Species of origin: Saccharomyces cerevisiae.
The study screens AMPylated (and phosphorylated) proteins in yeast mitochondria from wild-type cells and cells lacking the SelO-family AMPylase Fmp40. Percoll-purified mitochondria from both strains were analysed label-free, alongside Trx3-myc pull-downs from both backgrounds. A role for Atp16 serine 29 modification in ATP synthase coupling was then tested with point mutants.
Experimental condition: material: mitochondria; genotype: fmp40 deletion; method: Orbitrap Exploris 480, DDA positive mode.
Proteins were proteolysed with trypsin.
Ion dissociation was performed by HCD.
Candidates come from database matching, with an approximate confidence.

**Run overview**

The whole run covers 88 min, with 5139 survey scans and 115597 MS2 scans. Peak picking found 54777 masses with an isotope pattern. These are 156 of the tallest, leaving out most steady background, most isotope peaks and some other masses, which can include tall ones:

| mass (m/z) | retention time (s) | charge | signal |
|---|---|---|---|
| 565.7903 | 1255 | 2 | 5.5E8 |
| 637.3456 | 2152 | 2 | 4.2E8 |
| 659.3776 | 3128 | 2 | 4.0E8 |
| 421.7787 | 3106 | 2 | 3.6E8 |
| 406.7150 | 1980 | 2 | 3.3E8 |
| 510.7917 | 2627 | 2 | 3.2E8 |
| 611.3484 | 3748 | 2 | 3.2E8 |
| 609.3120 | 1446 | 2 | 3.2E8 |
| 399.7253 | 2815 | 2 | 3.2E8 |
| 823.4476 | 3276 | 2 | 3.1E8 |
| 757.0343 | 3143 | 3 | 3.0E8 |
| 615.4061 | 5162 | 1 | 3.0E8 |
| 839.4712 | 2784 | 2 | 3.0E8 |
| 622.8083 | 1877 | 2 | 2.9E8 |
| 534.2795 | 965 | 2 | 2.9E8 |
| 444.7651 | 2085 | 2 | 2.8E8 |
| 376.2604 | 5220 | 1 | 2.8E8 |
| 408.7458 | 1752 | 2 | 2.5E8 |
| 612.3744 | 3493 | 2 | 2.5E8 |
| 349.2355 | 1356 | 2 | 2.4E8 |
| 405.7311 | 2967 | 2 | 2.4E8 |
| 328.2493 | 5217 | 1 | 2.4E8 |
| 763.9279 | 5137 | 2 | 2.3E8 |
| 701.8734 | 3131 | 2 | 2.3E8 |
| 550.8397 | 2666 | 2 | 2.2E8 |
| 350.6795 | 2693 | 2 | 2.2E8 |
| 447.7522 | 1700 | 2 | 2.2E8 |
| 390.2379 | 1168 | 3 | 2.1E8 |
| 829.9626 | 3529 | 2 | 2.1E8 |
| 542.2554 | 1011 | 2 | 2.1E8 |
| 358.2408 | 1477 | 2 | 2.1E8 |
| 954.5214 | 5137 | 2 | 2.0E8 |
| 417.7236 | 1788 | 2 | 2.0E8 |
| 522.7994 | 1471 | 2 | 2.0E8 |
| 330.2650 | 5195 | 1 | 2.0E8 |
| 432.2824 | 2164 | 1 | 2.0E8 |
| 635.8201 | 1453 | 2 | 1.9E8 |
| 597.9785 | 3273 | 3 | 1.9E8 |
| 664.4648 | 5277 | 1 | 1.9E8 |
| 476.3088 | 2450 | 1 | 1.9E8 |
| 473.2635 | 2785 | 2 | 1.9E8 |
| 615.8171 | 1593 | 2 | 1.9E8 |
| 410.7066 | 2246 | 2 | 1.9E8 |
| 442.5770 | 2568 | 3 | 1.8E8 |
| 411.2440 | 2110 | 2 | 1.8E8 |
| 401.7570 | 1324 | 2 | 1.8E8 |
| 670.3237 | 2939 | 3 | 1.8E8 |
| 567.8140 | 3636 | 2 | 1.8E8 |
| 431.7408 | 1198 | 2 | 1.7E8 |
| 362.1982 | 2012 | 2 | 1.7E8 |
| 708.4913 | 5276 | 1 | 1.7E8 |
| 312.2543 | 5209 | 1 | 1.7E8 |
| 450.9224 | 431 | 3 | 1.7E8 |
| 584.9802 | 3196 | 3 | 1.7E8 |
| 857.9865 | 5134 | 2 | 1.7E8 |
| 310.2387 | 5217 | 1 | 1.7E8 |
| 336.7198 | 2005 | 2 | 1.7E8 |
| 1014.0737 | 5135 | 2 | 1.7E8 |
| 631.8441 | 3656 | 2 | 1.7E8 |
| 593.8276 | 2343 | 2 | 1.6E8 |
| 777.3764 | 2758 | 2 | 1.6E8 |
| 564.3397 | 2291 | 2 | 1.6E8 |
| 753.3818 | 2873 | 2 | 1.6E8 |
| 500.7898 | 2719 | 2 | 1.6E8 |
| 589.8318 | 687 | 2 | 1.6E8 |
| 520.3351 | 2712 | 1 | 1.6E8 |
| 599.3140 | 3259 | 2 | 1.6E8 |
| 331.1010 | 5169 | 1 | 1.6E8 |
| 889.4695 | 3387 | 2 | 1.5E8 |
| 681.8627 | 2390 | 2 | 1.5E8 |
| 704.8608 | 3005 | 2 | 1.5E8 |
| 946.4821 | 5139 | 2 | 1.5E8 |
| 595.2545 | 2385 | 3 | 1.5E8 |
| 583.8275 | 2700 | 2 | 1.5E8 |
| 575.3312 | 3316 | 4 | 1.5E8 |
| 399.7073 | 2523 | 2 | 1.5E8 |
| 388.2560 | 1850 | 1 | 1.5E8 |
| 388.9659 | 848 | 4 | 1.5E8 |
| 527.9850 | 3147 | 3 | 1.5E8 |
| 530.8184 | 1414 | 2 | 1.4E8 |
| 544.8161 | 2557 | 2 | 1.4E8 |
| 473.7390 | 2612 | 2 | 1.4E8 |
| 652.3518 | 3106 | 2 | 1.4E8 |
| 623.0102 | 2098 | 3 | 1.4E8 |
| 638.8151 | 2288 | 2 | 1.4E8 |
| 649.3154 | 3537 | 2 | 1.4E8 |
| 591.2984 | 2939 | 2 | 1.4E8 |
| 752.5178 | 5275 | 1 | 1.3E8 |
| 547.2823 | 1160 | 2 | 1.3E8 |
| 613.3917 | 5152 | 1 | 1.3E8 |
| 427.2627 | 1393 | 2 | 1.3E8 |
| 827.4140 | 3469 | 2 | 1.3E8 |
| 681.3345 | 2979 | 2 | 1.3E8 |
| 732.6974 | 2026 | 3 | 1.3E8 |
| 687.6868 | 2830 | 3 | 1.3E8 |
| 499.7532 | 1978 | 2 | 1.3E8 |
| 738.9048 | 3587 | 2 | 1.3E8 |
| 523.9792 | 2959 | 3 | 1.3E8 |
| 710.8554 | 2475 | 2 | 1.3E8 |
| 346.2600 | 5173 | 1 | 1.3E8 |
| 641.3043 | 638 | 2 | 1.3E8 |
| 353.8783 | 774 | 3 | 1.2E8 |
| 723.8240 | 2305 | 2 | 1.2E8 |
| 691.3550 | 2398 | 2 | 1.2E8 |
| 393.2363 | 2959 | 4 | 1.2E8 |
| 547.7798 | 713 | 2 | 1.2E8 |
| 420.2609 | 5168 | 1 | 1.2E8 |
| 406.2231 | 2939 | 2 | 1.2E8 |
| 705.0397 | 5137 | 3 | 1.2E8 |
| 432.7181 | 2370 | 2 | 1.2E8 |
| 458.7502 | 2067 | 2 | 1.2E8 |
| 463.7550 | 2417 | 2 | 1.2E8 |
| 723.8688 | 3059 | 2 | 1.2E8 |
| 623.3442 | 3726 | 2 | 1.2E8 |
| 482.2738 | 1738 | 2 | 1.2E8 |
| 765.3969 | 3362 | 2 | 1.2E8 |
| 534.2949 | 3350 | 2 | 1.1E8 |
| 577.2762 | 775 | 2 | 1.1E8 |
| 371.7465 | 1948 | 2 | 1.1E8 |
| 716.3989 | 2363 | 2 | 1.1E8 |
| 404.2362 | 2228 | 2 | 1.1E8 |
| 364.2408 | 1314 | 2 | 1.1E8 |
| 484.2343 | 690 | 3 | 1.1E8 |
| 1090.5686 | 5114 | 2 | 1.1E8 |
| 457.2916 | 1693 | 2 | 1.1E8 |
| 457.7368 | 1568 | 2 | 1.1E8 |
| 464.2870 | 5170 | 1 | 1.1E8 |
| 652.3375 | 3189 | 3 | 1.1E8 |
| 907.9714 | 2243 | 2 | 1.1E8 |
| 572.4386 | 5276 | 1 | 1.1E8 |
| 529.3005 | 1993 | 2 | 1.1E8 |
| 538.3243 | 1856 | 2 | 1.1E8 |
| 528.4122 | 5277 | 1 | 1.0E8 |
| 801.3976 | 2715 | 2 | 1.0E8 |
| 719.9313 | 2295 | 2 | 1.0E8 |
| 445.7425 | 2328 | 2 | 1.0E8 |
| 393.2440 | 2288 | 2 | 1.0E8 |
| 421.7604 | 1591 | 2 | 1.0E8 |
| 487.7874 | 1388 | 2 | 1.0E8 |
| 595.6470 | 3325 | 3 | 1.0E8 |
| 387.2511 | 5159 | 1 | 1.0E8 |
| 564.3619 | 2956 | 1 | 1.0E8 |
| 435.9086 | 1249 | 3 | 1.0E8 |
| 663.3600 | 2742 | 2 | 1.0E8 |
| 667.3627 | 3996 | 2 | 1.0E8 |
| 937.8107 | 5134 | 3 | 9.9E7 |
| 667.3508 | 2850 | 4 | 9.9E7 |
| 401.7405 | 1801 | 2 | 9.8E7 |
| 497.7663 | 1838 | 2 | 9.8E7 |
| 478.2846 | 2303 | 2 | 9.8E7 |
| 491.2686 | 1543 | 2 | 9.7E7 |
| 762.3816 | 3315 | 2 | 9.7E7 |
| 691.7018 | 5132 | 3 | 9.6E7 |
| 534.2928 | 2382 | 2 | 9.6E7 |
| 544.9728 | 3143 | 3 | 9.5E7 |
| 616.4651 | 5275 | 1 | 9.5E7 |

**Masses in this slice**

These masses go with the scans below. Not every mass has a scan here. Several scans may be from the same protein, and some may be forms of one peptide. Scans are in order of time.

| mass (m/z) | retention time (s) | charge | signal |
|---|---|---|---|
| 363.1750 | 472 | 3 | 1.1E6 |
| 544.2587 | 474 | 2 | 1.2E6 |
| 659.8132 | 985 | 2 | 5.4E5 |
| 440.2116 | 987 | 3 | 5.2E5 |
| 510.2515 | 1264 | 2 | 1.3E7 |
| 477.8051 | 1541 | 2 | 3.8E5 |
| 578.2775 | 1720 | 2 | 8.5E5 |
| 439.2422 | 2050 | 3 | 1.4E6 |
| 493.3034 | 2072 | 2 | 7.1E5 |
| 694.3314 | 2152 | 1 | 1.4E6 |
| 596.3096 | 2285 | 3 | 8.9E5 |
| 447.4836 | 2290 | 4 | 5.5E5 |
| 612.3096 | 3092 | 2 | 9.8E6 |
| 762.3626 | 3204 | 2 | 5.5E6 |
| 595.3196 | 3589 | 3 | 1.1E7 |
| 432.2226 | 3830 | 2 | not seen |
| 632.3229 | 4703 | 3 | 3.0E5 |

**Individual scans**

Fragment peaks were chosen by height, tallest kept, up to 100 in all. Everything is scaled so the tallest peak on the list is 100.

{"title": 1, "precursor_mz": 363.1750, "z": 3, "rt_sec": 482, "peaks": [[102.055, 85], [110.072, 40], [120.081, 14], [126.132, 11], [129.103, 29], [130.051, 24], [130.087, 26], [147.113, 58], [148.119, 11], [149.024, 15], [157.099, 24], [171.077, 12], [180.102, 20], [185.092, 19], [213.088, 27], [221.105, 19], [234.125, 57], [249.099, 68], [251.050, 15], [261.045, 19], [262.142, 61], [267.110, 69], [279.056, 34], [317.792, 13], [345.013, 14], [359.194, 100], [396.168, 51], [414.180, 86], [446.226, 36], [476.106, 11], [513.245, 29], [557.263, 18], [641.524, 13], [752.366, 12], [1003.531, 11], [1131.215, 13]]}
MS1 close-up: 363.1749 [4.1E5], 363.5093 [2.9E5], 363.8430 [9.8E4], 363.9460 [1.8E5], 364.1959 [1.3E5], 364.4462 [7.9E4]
Assignments: y1 +K = 147.113, y2 +D = 262.142, y3 +P = 359.194, y3++ = 180.102, y4 +S = 446.226, b2 +EH = 267.110, b3 +F = 414.180, b4 +V = 513.245, y1-H2O = 129.103, y1-NH3 = 130.087, y5-H2O = 557.263, b2-H2O = 249.099, b3-H2O = 396.168, a1 = 102.055, internal-SP-CO = 157.099, internal-SP = 185.092, internal-PD = 213.088, H immonium = 110.072, F immonium = 120.081
Best match: EHFVESPDK
How sure: firm

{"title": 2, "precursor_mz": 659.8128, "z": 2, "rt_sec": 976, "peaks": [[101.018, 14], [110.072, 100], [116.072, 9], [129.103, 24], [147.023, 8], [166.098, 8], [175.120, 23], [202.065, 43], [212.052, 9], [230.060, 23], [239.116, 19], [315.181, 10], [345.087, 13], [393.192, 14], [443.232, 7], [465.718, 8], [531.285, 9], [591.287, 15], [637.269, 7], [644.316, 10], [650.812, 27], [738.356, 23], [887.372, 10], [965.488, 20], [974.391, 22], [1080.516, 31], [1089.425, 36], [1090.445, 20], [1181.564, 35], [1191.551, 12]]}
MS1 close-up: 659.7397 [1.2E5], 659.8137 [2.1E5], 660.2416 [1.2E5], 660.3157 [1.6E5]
Assignments: y1 +R = 175.120, y5 = 591.287, y6 +F = 738.356, y8 +NL = 965.488, y9 +D = 1080.516, y10 +T = 1181.564, b2 +HT = 239.116, prec-H2O++ = 650.812, H immonium = 110.072
Best match: HTDNLFNSQSR
How sure: firm

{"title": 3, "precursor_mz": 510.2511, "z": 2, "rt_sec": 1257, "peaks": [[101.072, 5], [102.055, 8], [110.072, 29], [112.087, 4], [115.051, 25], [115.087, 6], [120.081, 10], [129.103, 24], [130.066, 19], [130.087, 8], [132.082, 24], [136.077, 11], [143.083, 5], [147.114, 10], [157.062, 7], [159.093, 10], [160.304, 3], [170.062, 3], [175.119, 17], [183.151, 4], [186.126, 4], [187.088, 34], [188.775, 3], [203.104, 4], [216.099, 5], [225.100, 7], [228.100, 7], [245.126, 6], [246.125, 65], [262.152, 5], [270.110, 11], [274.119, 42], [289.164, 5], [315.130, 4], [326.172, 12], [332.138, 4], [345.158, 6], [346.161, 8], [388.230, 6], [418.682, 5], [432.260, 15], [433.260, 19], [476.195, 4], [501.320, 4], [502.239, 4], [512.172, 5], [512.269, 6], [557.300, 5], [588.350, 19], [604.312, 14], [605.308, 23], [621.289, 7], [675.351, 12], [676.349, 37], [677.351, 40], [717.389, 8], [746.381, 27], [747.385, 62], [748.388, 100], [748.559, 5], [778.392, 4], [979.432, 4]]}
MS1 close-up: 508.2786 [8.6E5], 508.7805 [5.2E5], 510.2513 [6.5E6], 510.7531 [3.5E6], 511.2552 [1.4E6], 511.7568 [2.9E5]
Assignments: y1 +R = 175.119, y2 +S = 262.152, y4 +AV = 432.260, y6 +GD = 604.312, y7 +A = 675.351, y8 +A = 746.381, b2 +SW = 274.119, b3 +A = 345.158, y2-NH3 = 245.126, a2 = 246.125, internal-AAGD = 315.130, R-NH3 immonium = 112.087, W immonium = 159.093
Best match: SWAAGDAVSR
How sure: firm

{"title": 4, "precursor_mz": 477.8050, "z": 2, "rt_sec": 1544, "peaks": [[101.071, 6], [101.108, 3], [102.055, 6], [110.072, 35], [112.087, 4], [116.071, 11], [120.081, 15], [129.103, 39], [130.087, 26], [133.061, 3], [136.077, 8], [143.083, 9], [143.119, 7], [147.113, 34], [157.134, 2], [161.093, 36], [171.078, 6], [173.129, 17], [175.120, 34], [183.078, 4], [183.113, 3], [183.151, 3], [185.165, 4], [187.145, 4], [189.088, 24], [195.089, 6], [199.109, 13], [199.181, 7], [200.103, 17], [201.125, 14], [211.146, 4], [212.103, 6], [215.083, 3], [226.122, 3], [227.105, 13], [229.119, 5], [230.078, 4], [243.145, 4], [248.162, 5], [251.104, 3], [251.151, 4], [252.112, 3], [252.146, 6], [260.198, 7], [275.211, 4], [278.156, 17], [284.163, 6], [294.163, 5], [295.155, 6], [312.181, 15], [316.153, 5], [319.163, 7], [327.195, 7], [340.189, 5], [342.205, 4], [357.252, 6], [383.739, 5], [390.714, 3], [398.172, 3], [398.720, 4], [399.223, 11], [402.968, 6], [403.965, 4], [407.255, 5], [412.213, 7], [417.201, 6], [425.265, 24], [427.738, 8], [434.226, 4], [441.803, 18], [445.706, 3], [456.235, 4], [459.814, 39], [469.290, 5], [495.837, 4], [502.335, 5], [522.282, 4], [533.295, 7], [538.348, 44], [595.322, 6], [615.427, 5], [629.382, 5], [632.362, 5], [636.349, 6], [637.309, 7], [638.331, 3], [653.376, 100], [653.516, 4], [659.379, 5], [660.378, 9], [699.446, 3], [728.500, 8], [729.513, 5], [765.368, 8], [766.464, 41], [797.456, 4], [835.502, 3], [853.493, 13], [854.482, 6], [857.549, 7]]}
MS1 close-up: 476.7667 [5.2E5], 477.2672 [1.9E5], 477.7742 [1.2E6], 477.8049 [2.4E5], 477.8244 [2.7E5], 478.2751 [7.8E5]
Assignments: y1 +K = 147.113, y2 +K = 275.211, y4 +LN = 502.335, y5 +L = 615.427, y6 +L = 728.500, y7 +E = 857.549, b2 +PE = 227.105, b3 +L = 340.189, y1-H2O = 129.103, y1-NH3 = 130.087, a2 = 199.109, prec-NH3++ = 469.290, K immonium = 101.108, E immonium = 102.055
Best match: PELLLNKK
How sure: fair

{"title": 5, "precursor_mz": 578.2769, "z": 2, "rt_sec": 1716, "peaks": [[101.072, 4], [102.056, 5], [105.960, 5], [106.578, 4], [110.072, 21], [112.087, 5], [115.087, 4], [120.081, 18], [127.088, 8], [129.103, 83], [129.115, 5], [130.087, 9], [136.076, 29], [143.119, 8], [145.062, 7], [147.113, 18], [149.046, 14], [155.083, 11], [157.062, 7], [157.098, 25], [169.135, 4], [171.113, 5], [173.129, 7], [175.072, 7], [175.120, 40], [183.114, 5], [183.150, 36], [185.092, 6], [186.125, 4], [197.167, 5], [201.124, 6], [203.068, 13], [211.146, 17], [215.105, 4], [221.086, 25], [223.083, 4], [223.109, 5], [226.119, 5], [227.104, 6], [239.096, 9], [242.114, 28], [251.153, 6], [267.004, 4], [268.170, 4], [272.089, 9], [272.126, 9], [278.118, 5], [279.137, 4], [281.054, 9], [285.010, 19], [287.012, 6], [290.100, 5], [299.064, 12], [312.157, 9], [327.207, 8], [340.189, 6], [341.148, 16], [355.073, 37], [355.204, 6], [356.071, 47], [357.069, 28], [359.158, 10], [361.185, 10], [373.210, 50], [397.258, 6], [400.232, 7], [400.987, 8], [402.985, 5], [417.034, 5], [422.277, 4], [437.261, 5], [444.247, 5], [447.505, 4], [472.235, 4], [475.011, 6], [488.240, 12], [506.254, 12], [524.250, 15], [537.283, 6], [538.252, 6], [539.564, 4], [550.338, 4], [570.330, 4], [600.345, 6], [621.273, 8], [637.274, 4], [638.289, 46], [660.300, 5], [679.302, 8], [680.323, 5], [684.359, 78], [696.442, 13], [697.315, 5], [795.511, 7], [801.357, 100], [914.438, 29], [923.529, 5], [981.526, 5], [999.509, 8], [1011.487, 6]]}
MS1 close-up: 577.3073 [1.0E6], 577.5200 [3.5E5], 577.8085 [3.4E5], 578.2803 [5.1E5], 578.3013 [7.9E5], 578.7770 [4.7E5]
Assignments: y1 +R = 175.120, y3 +AD = 361.185, y4 +Y = 524.250, y5 +N = 638.289, y6 +Y = 801.357, y7 +L = 914.438, y8 +P = 1011.487, y8++ = 506.254, b2 +SG = 145.062, b3 +P = 242.114, b4 +L = 355.204, y5-NH3 = 621.273, a4 = 327.207, R-NH3 immonium = 112.087, R immonium = 129.115, Y immonium = 136.076
Best match: SGPLYNYADR
How sure: firm

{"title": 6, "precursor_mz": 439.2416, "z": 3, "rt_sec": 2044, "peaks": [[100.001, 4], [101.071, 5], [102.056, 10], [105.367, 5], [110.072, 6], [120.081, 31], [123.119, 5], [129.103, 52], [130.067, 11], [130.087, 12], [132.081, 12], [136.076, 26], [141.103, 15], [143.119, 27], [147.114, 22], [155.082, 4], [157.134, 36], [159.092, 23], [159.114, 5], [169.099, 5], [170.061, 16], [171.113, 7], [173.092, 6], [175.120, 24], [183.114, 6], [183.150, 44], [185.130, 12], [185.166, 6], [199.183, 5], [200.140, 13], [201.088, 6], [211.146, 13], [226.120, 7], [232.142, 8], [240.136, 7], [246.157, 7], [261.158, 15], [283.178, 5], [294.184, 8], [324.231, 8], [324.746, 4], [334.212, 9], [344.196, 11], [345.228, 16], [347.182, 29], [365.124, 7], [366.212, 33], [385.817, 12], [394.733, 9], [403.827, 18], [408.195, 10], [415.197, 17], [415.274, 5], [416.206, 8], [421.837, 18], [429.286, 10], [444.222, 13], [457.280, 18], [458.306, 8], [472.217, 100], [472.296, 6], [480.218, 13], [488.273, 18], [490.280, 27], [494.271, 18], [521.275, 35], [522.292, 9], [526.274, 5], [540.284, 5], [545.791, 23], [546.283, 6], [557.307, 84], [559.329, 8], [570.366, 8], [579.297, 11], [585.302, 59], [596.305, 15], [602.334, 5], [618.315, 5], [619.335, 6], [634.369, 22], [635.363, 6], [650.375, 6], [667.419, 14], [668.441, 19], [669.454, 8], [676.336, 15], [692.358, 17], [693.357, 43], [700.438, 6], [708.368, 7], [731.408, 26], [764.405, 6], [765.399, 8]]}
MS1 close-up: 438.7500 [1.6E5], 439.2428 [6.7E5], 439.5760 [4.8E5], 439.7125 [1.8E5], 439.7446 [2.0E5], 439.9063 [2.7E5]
Assignments: y1 +K = 147.114, y2 +N = 261.158, y3 +M(+15.99) = 408.195, y4 +L = 521.275, y5 +L = 634.369, y6 +P = 731.408, y6++ = 366.212, y9+++ +EGI = 344.196, b3 +REE = 415.197, b4 +G = 472.217, b5 +I = 585.302, y1-H2O = 129.103, y1-NH3 = 130.087, y4-CH4SO = 457.280, y5-CH4SO = 570.366, y6-CH4SO = 667.419, y6-CH4SO++ = 334.212, a4 = 444.222, a5 = 557.307, internal-IPL = 324.231, E immonium = 102.056
Best match: REEGIPLLM(+15.99)NK
How sure: firm

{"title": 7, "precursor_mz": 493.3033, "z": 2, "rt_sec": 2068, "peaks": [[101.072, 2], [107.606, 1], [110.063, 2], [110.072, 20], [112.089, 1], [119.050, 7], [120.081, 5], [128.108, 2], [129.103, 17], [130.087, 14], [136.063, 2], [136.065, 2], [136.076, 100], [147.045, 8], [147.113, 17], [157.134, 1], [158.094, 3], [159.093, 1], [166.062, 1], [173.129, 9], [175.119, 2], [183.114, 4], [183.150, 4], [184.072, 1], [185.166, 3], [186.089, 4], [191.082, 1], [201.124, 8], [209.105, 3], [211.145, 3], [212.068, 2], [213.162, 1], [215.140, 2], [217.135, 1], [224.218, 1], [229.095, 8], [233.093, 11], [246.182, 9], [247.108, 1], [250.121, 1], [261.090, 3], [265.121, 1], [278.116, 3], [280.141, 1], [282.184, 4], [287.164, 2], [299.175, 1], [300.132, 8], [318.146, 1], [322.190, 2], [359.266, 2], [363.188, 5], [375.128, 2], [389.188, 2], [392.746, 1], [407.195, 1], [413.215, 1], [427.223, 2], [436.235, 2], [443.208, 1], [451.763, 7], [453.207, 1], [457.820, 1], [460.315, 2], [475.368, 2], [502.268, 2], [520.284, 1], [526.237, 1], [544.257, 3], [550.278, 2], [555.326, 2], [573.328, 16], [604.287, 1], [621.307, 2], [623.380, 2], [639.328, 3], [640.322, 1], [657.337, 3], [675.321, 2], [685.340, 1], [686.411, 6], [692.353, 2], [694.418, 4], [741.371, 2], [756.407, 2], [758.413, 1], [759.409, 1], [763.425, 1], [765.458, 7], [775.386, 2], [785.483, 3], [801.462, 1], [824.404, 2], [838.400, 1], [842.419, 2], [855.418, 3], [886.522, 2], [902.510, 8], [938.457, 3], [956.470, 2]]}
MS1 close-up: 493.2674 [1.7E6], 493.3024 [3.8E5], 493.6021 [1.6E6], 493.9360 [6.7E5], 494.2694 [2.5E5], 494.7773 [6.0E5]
Assignments: y1 +K = 147.113, y3 +TD = 363.188, y5 +PI = 573.328, y5++ = 287.164, y6 +I = 686.411, y7 +V = 785.483, y8 +T = 886.522, b2 +VT = 201.124, y1-H2O = 129.103, y1-NH3 = 130.087, b2-H2O = 183.114, b3-H2O = 282.184, a2 = 173.129, internal-PITD = 427.223
Best match: VTVIPITDK
How sure: firm

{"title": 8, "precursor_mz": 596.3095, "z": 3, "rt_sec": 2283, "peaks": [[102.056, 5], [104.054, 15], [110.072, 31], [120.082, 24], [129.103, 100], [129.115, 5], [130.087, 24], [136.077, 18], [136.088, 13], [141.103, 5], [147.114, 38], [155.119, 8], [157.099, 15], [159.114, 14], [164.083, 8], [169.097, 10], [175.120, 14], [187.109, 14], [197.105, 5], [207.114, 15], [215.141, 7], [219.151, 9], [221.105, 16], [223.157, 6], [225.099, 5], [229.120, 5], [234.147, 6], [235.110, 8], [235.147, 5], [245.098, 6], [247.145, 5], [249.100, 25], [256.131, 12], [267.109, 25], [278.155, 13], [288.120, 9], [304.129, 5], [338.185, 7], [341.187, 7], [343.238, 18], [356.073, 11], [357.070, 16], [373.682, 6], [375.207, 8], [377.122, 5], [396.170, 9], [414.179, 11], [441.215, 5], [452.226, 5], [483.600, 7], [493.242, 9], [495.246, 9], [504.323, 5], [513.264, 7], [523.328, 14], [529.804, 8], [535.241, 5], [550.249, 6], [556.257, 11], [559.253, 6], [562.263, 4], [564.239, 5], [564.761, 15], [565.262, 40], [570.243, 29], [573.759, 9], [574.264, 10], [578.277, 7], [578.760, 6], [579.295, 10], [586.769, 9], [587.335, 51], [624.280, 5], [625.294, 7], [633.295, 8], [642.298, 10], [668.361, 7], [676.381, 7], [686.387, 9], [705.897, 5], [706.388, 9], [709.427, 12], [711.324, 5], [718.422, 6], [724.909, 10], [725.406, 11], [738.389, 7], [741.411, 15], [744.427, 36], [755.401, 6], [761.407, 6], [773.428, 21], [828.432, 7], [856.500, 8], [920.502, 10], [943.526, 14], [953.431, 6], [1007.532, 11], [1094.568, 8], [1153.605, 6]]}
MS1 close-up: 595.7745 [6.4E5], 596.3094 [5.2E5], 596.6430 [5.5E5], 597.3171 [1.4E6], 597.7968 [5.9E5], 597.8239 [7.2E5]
Against scan 1, the neutral mass is about 699.40 Da heavier. The peaks in common include scan 1's b2, b3 and y1. Moved by the same mass, divided by the ion's charge: scan 1's y3++ to 529.804 (y9++ here).
Assignments: y1 +K = 147.114, y2 +M = 278.155, y4 +LI = 504.323, y6 +VD = 718.422, y9++ +PDK = 529.804, b2 +EH = 267.109, b3 +F = 414.179, b5 +VE = 642.298, y1-H2O = 129.103, y1-NH3 = 130.087, y8-H2O = 943.526, b2-H2O = 249.100, b3-H2O = 396.170, b4-H2O = 495.246, b5-H2O = 624.280, b6-H2O = 711.324, b11-H2O++ = 633.295, a1 = 102.056, internal-PDKVDL = 668.361, M immonium = 104.054, H immonium = 110.072, F immonium = 120.082
Best match: EHFVESPDKVDLIMK
How sure: firm

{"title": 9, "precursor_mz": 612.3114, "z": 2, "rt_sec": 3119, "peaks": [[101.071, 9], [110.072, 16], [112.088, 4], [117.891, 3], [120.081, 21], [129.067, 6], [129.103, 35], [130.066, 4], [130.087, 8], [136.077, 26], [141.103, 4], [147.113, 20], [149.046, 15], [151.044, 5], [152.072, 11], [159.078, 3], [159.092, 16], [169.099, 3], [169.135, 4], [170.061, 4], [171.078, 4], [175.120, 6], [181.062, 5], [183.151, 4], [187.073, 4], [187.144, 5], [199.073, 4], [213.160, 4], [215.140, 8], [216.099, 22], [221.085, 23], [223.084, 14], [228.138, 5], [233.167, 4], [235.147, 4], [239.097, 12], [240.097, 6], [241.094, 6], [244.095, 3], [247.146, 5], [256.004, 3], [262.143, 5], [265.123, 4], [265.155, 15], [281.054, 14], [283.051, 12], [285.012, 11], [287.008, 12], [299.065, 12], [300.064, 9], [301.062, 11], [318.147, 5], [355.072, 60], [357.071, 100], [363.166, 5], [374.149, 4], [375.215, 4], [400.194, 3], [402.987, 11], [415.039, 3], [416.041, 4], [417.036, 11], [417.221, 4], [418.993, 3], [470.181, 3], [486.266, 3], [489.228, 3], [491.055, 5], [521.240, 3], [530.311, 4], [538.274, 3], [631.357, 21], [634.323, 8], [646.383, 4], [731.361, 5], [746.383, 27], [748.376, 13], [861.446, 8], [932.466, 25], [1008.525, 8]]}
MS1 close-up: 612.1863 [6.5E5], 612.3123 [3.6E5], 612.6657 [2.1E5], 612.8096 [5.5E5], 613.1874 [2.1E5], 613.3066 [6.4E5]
Assignments: y1 +K = 147.113, y2 +D = 262.143, y5 +MQI = 634.323, y6 +N = 748.376, y7 +L = 861.446, y8 +F = 1008.525, b2 +TN = 216.099, b3 +F = 363.166, y1-H2O = 129.103, y1-NH3 = 130.087, b2-NH3 = 199.073, Q immonium = 101.071, F immonium = 120.081
Best match: TNFLNMQIDK
How sure: good

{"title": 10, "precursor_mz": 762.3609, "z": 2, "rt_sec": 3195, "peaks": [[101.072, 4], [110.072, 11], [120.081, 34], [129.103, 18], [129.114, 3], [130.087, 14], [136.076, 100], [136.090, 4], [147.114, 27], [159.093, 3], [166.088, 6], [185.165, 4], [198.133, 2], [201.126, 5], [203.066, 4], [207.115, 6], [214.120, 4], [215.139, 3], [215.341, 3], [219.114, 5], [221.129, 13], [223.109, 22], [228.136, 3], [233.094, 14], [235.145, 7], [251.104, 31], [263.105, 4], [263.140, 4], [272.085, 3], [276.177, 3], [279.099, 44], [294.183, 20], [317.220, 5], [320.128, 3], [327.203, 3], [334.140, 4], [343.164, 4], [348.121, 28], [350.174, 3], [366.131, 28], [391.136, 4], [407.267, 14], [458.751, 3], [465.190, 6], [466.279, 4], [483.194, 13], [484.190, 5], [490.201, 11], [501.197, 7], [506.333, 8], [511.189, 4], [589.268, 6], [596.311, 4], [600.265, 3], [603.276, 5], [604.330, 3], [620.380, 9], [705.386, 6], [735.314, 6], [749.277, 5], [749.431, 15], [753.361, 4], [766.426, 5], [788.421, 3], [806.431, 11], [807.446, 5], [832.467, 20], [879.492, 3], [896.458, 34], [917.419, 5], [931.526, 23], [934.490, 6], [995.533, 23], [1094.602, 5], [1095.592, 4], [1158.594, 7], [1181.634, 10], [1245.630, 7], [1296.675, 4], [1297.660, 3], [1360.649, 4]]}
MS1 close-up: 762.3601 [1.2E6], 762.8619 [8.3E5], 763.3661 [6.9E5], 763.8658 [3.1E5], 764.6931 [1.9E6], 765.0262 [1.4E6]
Assignments: y1 +K = 147.114, y2 +F = 294.183, y3 +L = 407.267, y4 +V = 506.333, y5 +N = 620.380, y7 +M(+15.99)E = 896.458, y8 +V = 995.533, y9 +Y = 1158.594, y10 +S = 1245.630, y11 +D = 1360.649, b2 +YD = 279.099, b3 +S = 366.131, y1-H2O = 129.103, y1-NH3 = 130.087, y8-CH4SO = 931.526, y10-CH4SO = 1181.634, b3-H2O = 348.121, b4-H2O = 511.189, a2 = 251.104, prec-H2O++ = 753.361, internal-DS = 203.066, internal-NV = 214.120, internal-YV-CO = 235.145, internal-YV = 263.140, internal-NVL = 327.203, internal-ENV = 343.164, internal-SYV = 350.174, internal-VM(+15.99)EN = 490.201, F immonium = 120.081, Y immonium = 136.076
Best match: YDSYVM(+15.99)ENVLFK
How sure: firm

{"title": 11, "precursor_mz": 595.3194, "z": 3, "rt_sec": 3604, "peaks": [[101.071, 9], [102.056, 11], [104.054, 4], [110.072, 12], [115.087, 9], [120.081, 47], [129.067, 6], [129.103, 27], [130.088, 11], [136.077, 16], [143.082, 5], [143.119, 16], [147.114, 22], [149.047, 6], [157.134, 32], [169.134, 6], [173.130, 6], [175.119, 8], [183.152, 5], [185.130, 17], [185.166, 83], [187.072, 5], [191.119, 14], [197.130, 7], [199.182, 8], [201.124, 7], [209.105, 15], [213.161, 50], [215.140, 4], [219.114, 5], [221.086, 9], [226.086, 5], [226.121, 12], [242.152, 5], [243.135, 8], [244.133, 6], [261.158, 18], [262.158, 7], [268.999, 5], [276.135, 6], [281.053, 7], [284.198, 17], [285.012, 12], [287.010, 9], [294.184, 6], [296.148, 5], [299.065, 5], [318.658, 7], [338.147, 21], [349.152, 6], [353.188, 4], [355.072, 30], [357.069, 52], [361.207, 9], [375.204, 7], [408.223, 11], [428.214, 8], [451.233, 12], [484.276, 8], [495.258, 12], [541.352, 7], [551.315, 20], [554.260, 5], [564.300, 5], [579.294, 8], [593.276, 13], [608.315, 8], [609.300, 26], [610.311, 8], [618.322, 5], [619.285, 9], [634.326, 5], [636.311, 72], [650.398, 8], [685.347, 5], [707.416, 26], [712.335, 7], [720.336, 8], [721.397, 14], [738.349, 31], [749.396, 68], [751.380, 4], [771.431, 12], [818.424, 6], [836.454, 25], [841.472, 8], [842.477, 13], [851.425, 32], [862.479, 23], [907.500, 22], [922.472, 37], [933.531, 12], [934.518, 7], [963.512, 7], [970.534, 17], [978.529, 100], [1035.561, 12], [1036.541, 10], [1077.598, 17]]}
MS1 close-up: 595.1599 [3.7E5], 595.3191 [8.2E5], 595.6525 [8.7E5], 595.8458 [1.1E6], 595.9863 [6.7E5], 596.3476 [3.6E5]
Assignments: y1 +K = 147.114, y2 +N = 261.158, y3 +F = 408.223, y4 +S = 495.258, y5 +N = 609.300, y6 +E = 738.349, y7 +L = 851.425, y8 +A = 922.472, y9 +I = 1035.561, b2 +AH = 209.105, b3 +E = 338.147, b4 +I = 451.233, b4++ = 226.121, b5 +Q = 579.294, b6 +G = 636.311, b6++ = 318.658, b7 +I = 749.396, b7++ = 375.204, b8 +I = 862.479, b9 +A = 933.531, y1-H2O = 129.103, y1-NH3 = 130.088, y2-NH3 = 244.133, y5-H2O++ = 296.148, y6-H2O = 720.336, b6-NH3 = 619.285, a6 = 608.315, internal-GII = 284.198, internal-NSF = 349.152, internal-EIQG = 428.214, Q immonium = 101.071, E immonium = 102.056, H immonium = 110.072, F immonium = 120.081
Best match: AHEIQGIIALENSFNK
How sure: firm

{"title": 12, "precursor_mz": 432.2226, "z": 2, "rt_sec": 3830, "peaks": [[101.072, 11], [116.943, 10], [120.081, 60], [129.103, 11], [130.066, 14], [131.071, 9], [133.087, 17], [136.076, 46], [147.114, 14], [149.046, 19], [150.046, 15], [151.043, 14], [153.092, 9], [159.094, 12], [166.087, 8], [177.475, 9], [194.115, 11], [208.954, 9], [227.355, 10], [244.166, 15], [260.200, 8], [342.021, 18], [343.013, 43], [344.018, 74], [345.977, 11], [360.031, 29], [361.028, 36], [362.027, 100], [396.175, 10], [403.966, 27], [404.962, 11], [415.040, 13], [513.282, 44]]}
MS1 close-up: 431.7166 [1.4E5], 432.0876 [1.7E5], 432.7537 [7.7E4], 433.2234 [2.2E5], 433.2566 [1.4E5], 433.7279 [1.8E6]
Assignments: none made
Best match: unassigned

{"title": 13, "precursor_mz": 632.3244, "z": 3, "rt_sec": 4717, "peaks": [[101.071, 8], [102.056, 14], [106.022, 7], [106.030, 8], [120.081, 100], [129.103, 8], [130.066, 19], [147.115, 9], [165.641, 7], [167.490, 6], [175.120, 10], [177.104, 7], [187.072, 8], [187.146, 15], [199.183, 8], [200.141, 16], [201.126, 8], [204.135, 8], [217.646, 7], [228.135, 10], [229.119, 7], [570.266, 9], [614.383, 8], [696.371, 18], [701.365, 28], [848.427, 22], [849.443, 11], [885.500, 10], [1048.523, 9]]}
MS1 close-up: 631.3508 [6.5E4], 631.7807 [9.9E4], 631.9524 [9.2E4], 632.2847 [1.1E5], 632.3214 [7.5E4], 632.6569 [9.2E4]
Assignments: none made
Best match: no confident match

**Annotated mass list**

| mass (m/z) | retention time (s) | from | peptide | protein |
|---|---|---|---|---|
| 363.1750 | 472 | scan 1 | EHFVESPDK | PDH1 |
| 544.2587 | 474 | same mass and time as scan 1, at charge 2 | EHFVESPDK | PDH1 |
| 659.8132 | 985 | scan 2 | HTDNLFNSQSR | YDL183C |
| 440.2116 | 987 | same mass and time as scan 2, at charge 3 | HTDNLFNSQSR | YDL183C |
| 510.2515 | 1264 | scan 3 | SWAAGDAVSR | PDH1 |
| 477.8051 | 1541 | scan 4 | PELLLNKK (uncertain) | YDL183C, if the peptide is right |
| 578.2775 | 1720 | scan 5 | SGPLYNYADR | PDH1 |
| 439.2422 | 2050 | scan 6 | REEGIPLLM(+15.99)NK | PDH1 |
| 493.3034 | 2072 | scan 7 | VTVIPITDK | YDL183C |
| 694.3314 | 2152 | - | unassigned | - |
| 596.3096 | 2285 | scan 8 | EHFVESPDKVDLIMK | PDH1 |
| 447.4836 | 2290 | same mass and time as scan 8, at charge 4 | EHFVESPDKVDLIMK | PDH1 |
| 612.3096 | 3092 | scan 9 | TNFLNMQIDK | PDH1 |
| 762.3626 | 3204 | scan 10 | YDSYVM(+15.99)ENVLFK | PDH1 |
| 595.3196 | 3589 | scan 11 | AHEIQGIIALENSFNK | PDH1 |
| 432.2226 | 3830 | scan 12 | unassigned | - |
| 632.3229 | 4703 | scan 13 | unassigned | - |

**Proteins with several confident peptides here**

- Scans 1, 3, 5, 6, 8, 9, 10 and 11: 8 peptides of Probable 2-methylcitrate dehydratase (PDH1, Q12428). These scans cover residues 179-194, 250-259, 304-315, 366-375, 463-473, 480-494 and 499-508 of its 516 residues.
- Scans 2 and 7: 2 peptides of Uncharacterized protein YDL183C (YDL183C, P48569). These scans cover residues 44-52 and 60-70 of its 320 residues. Scan 4 may belong here too.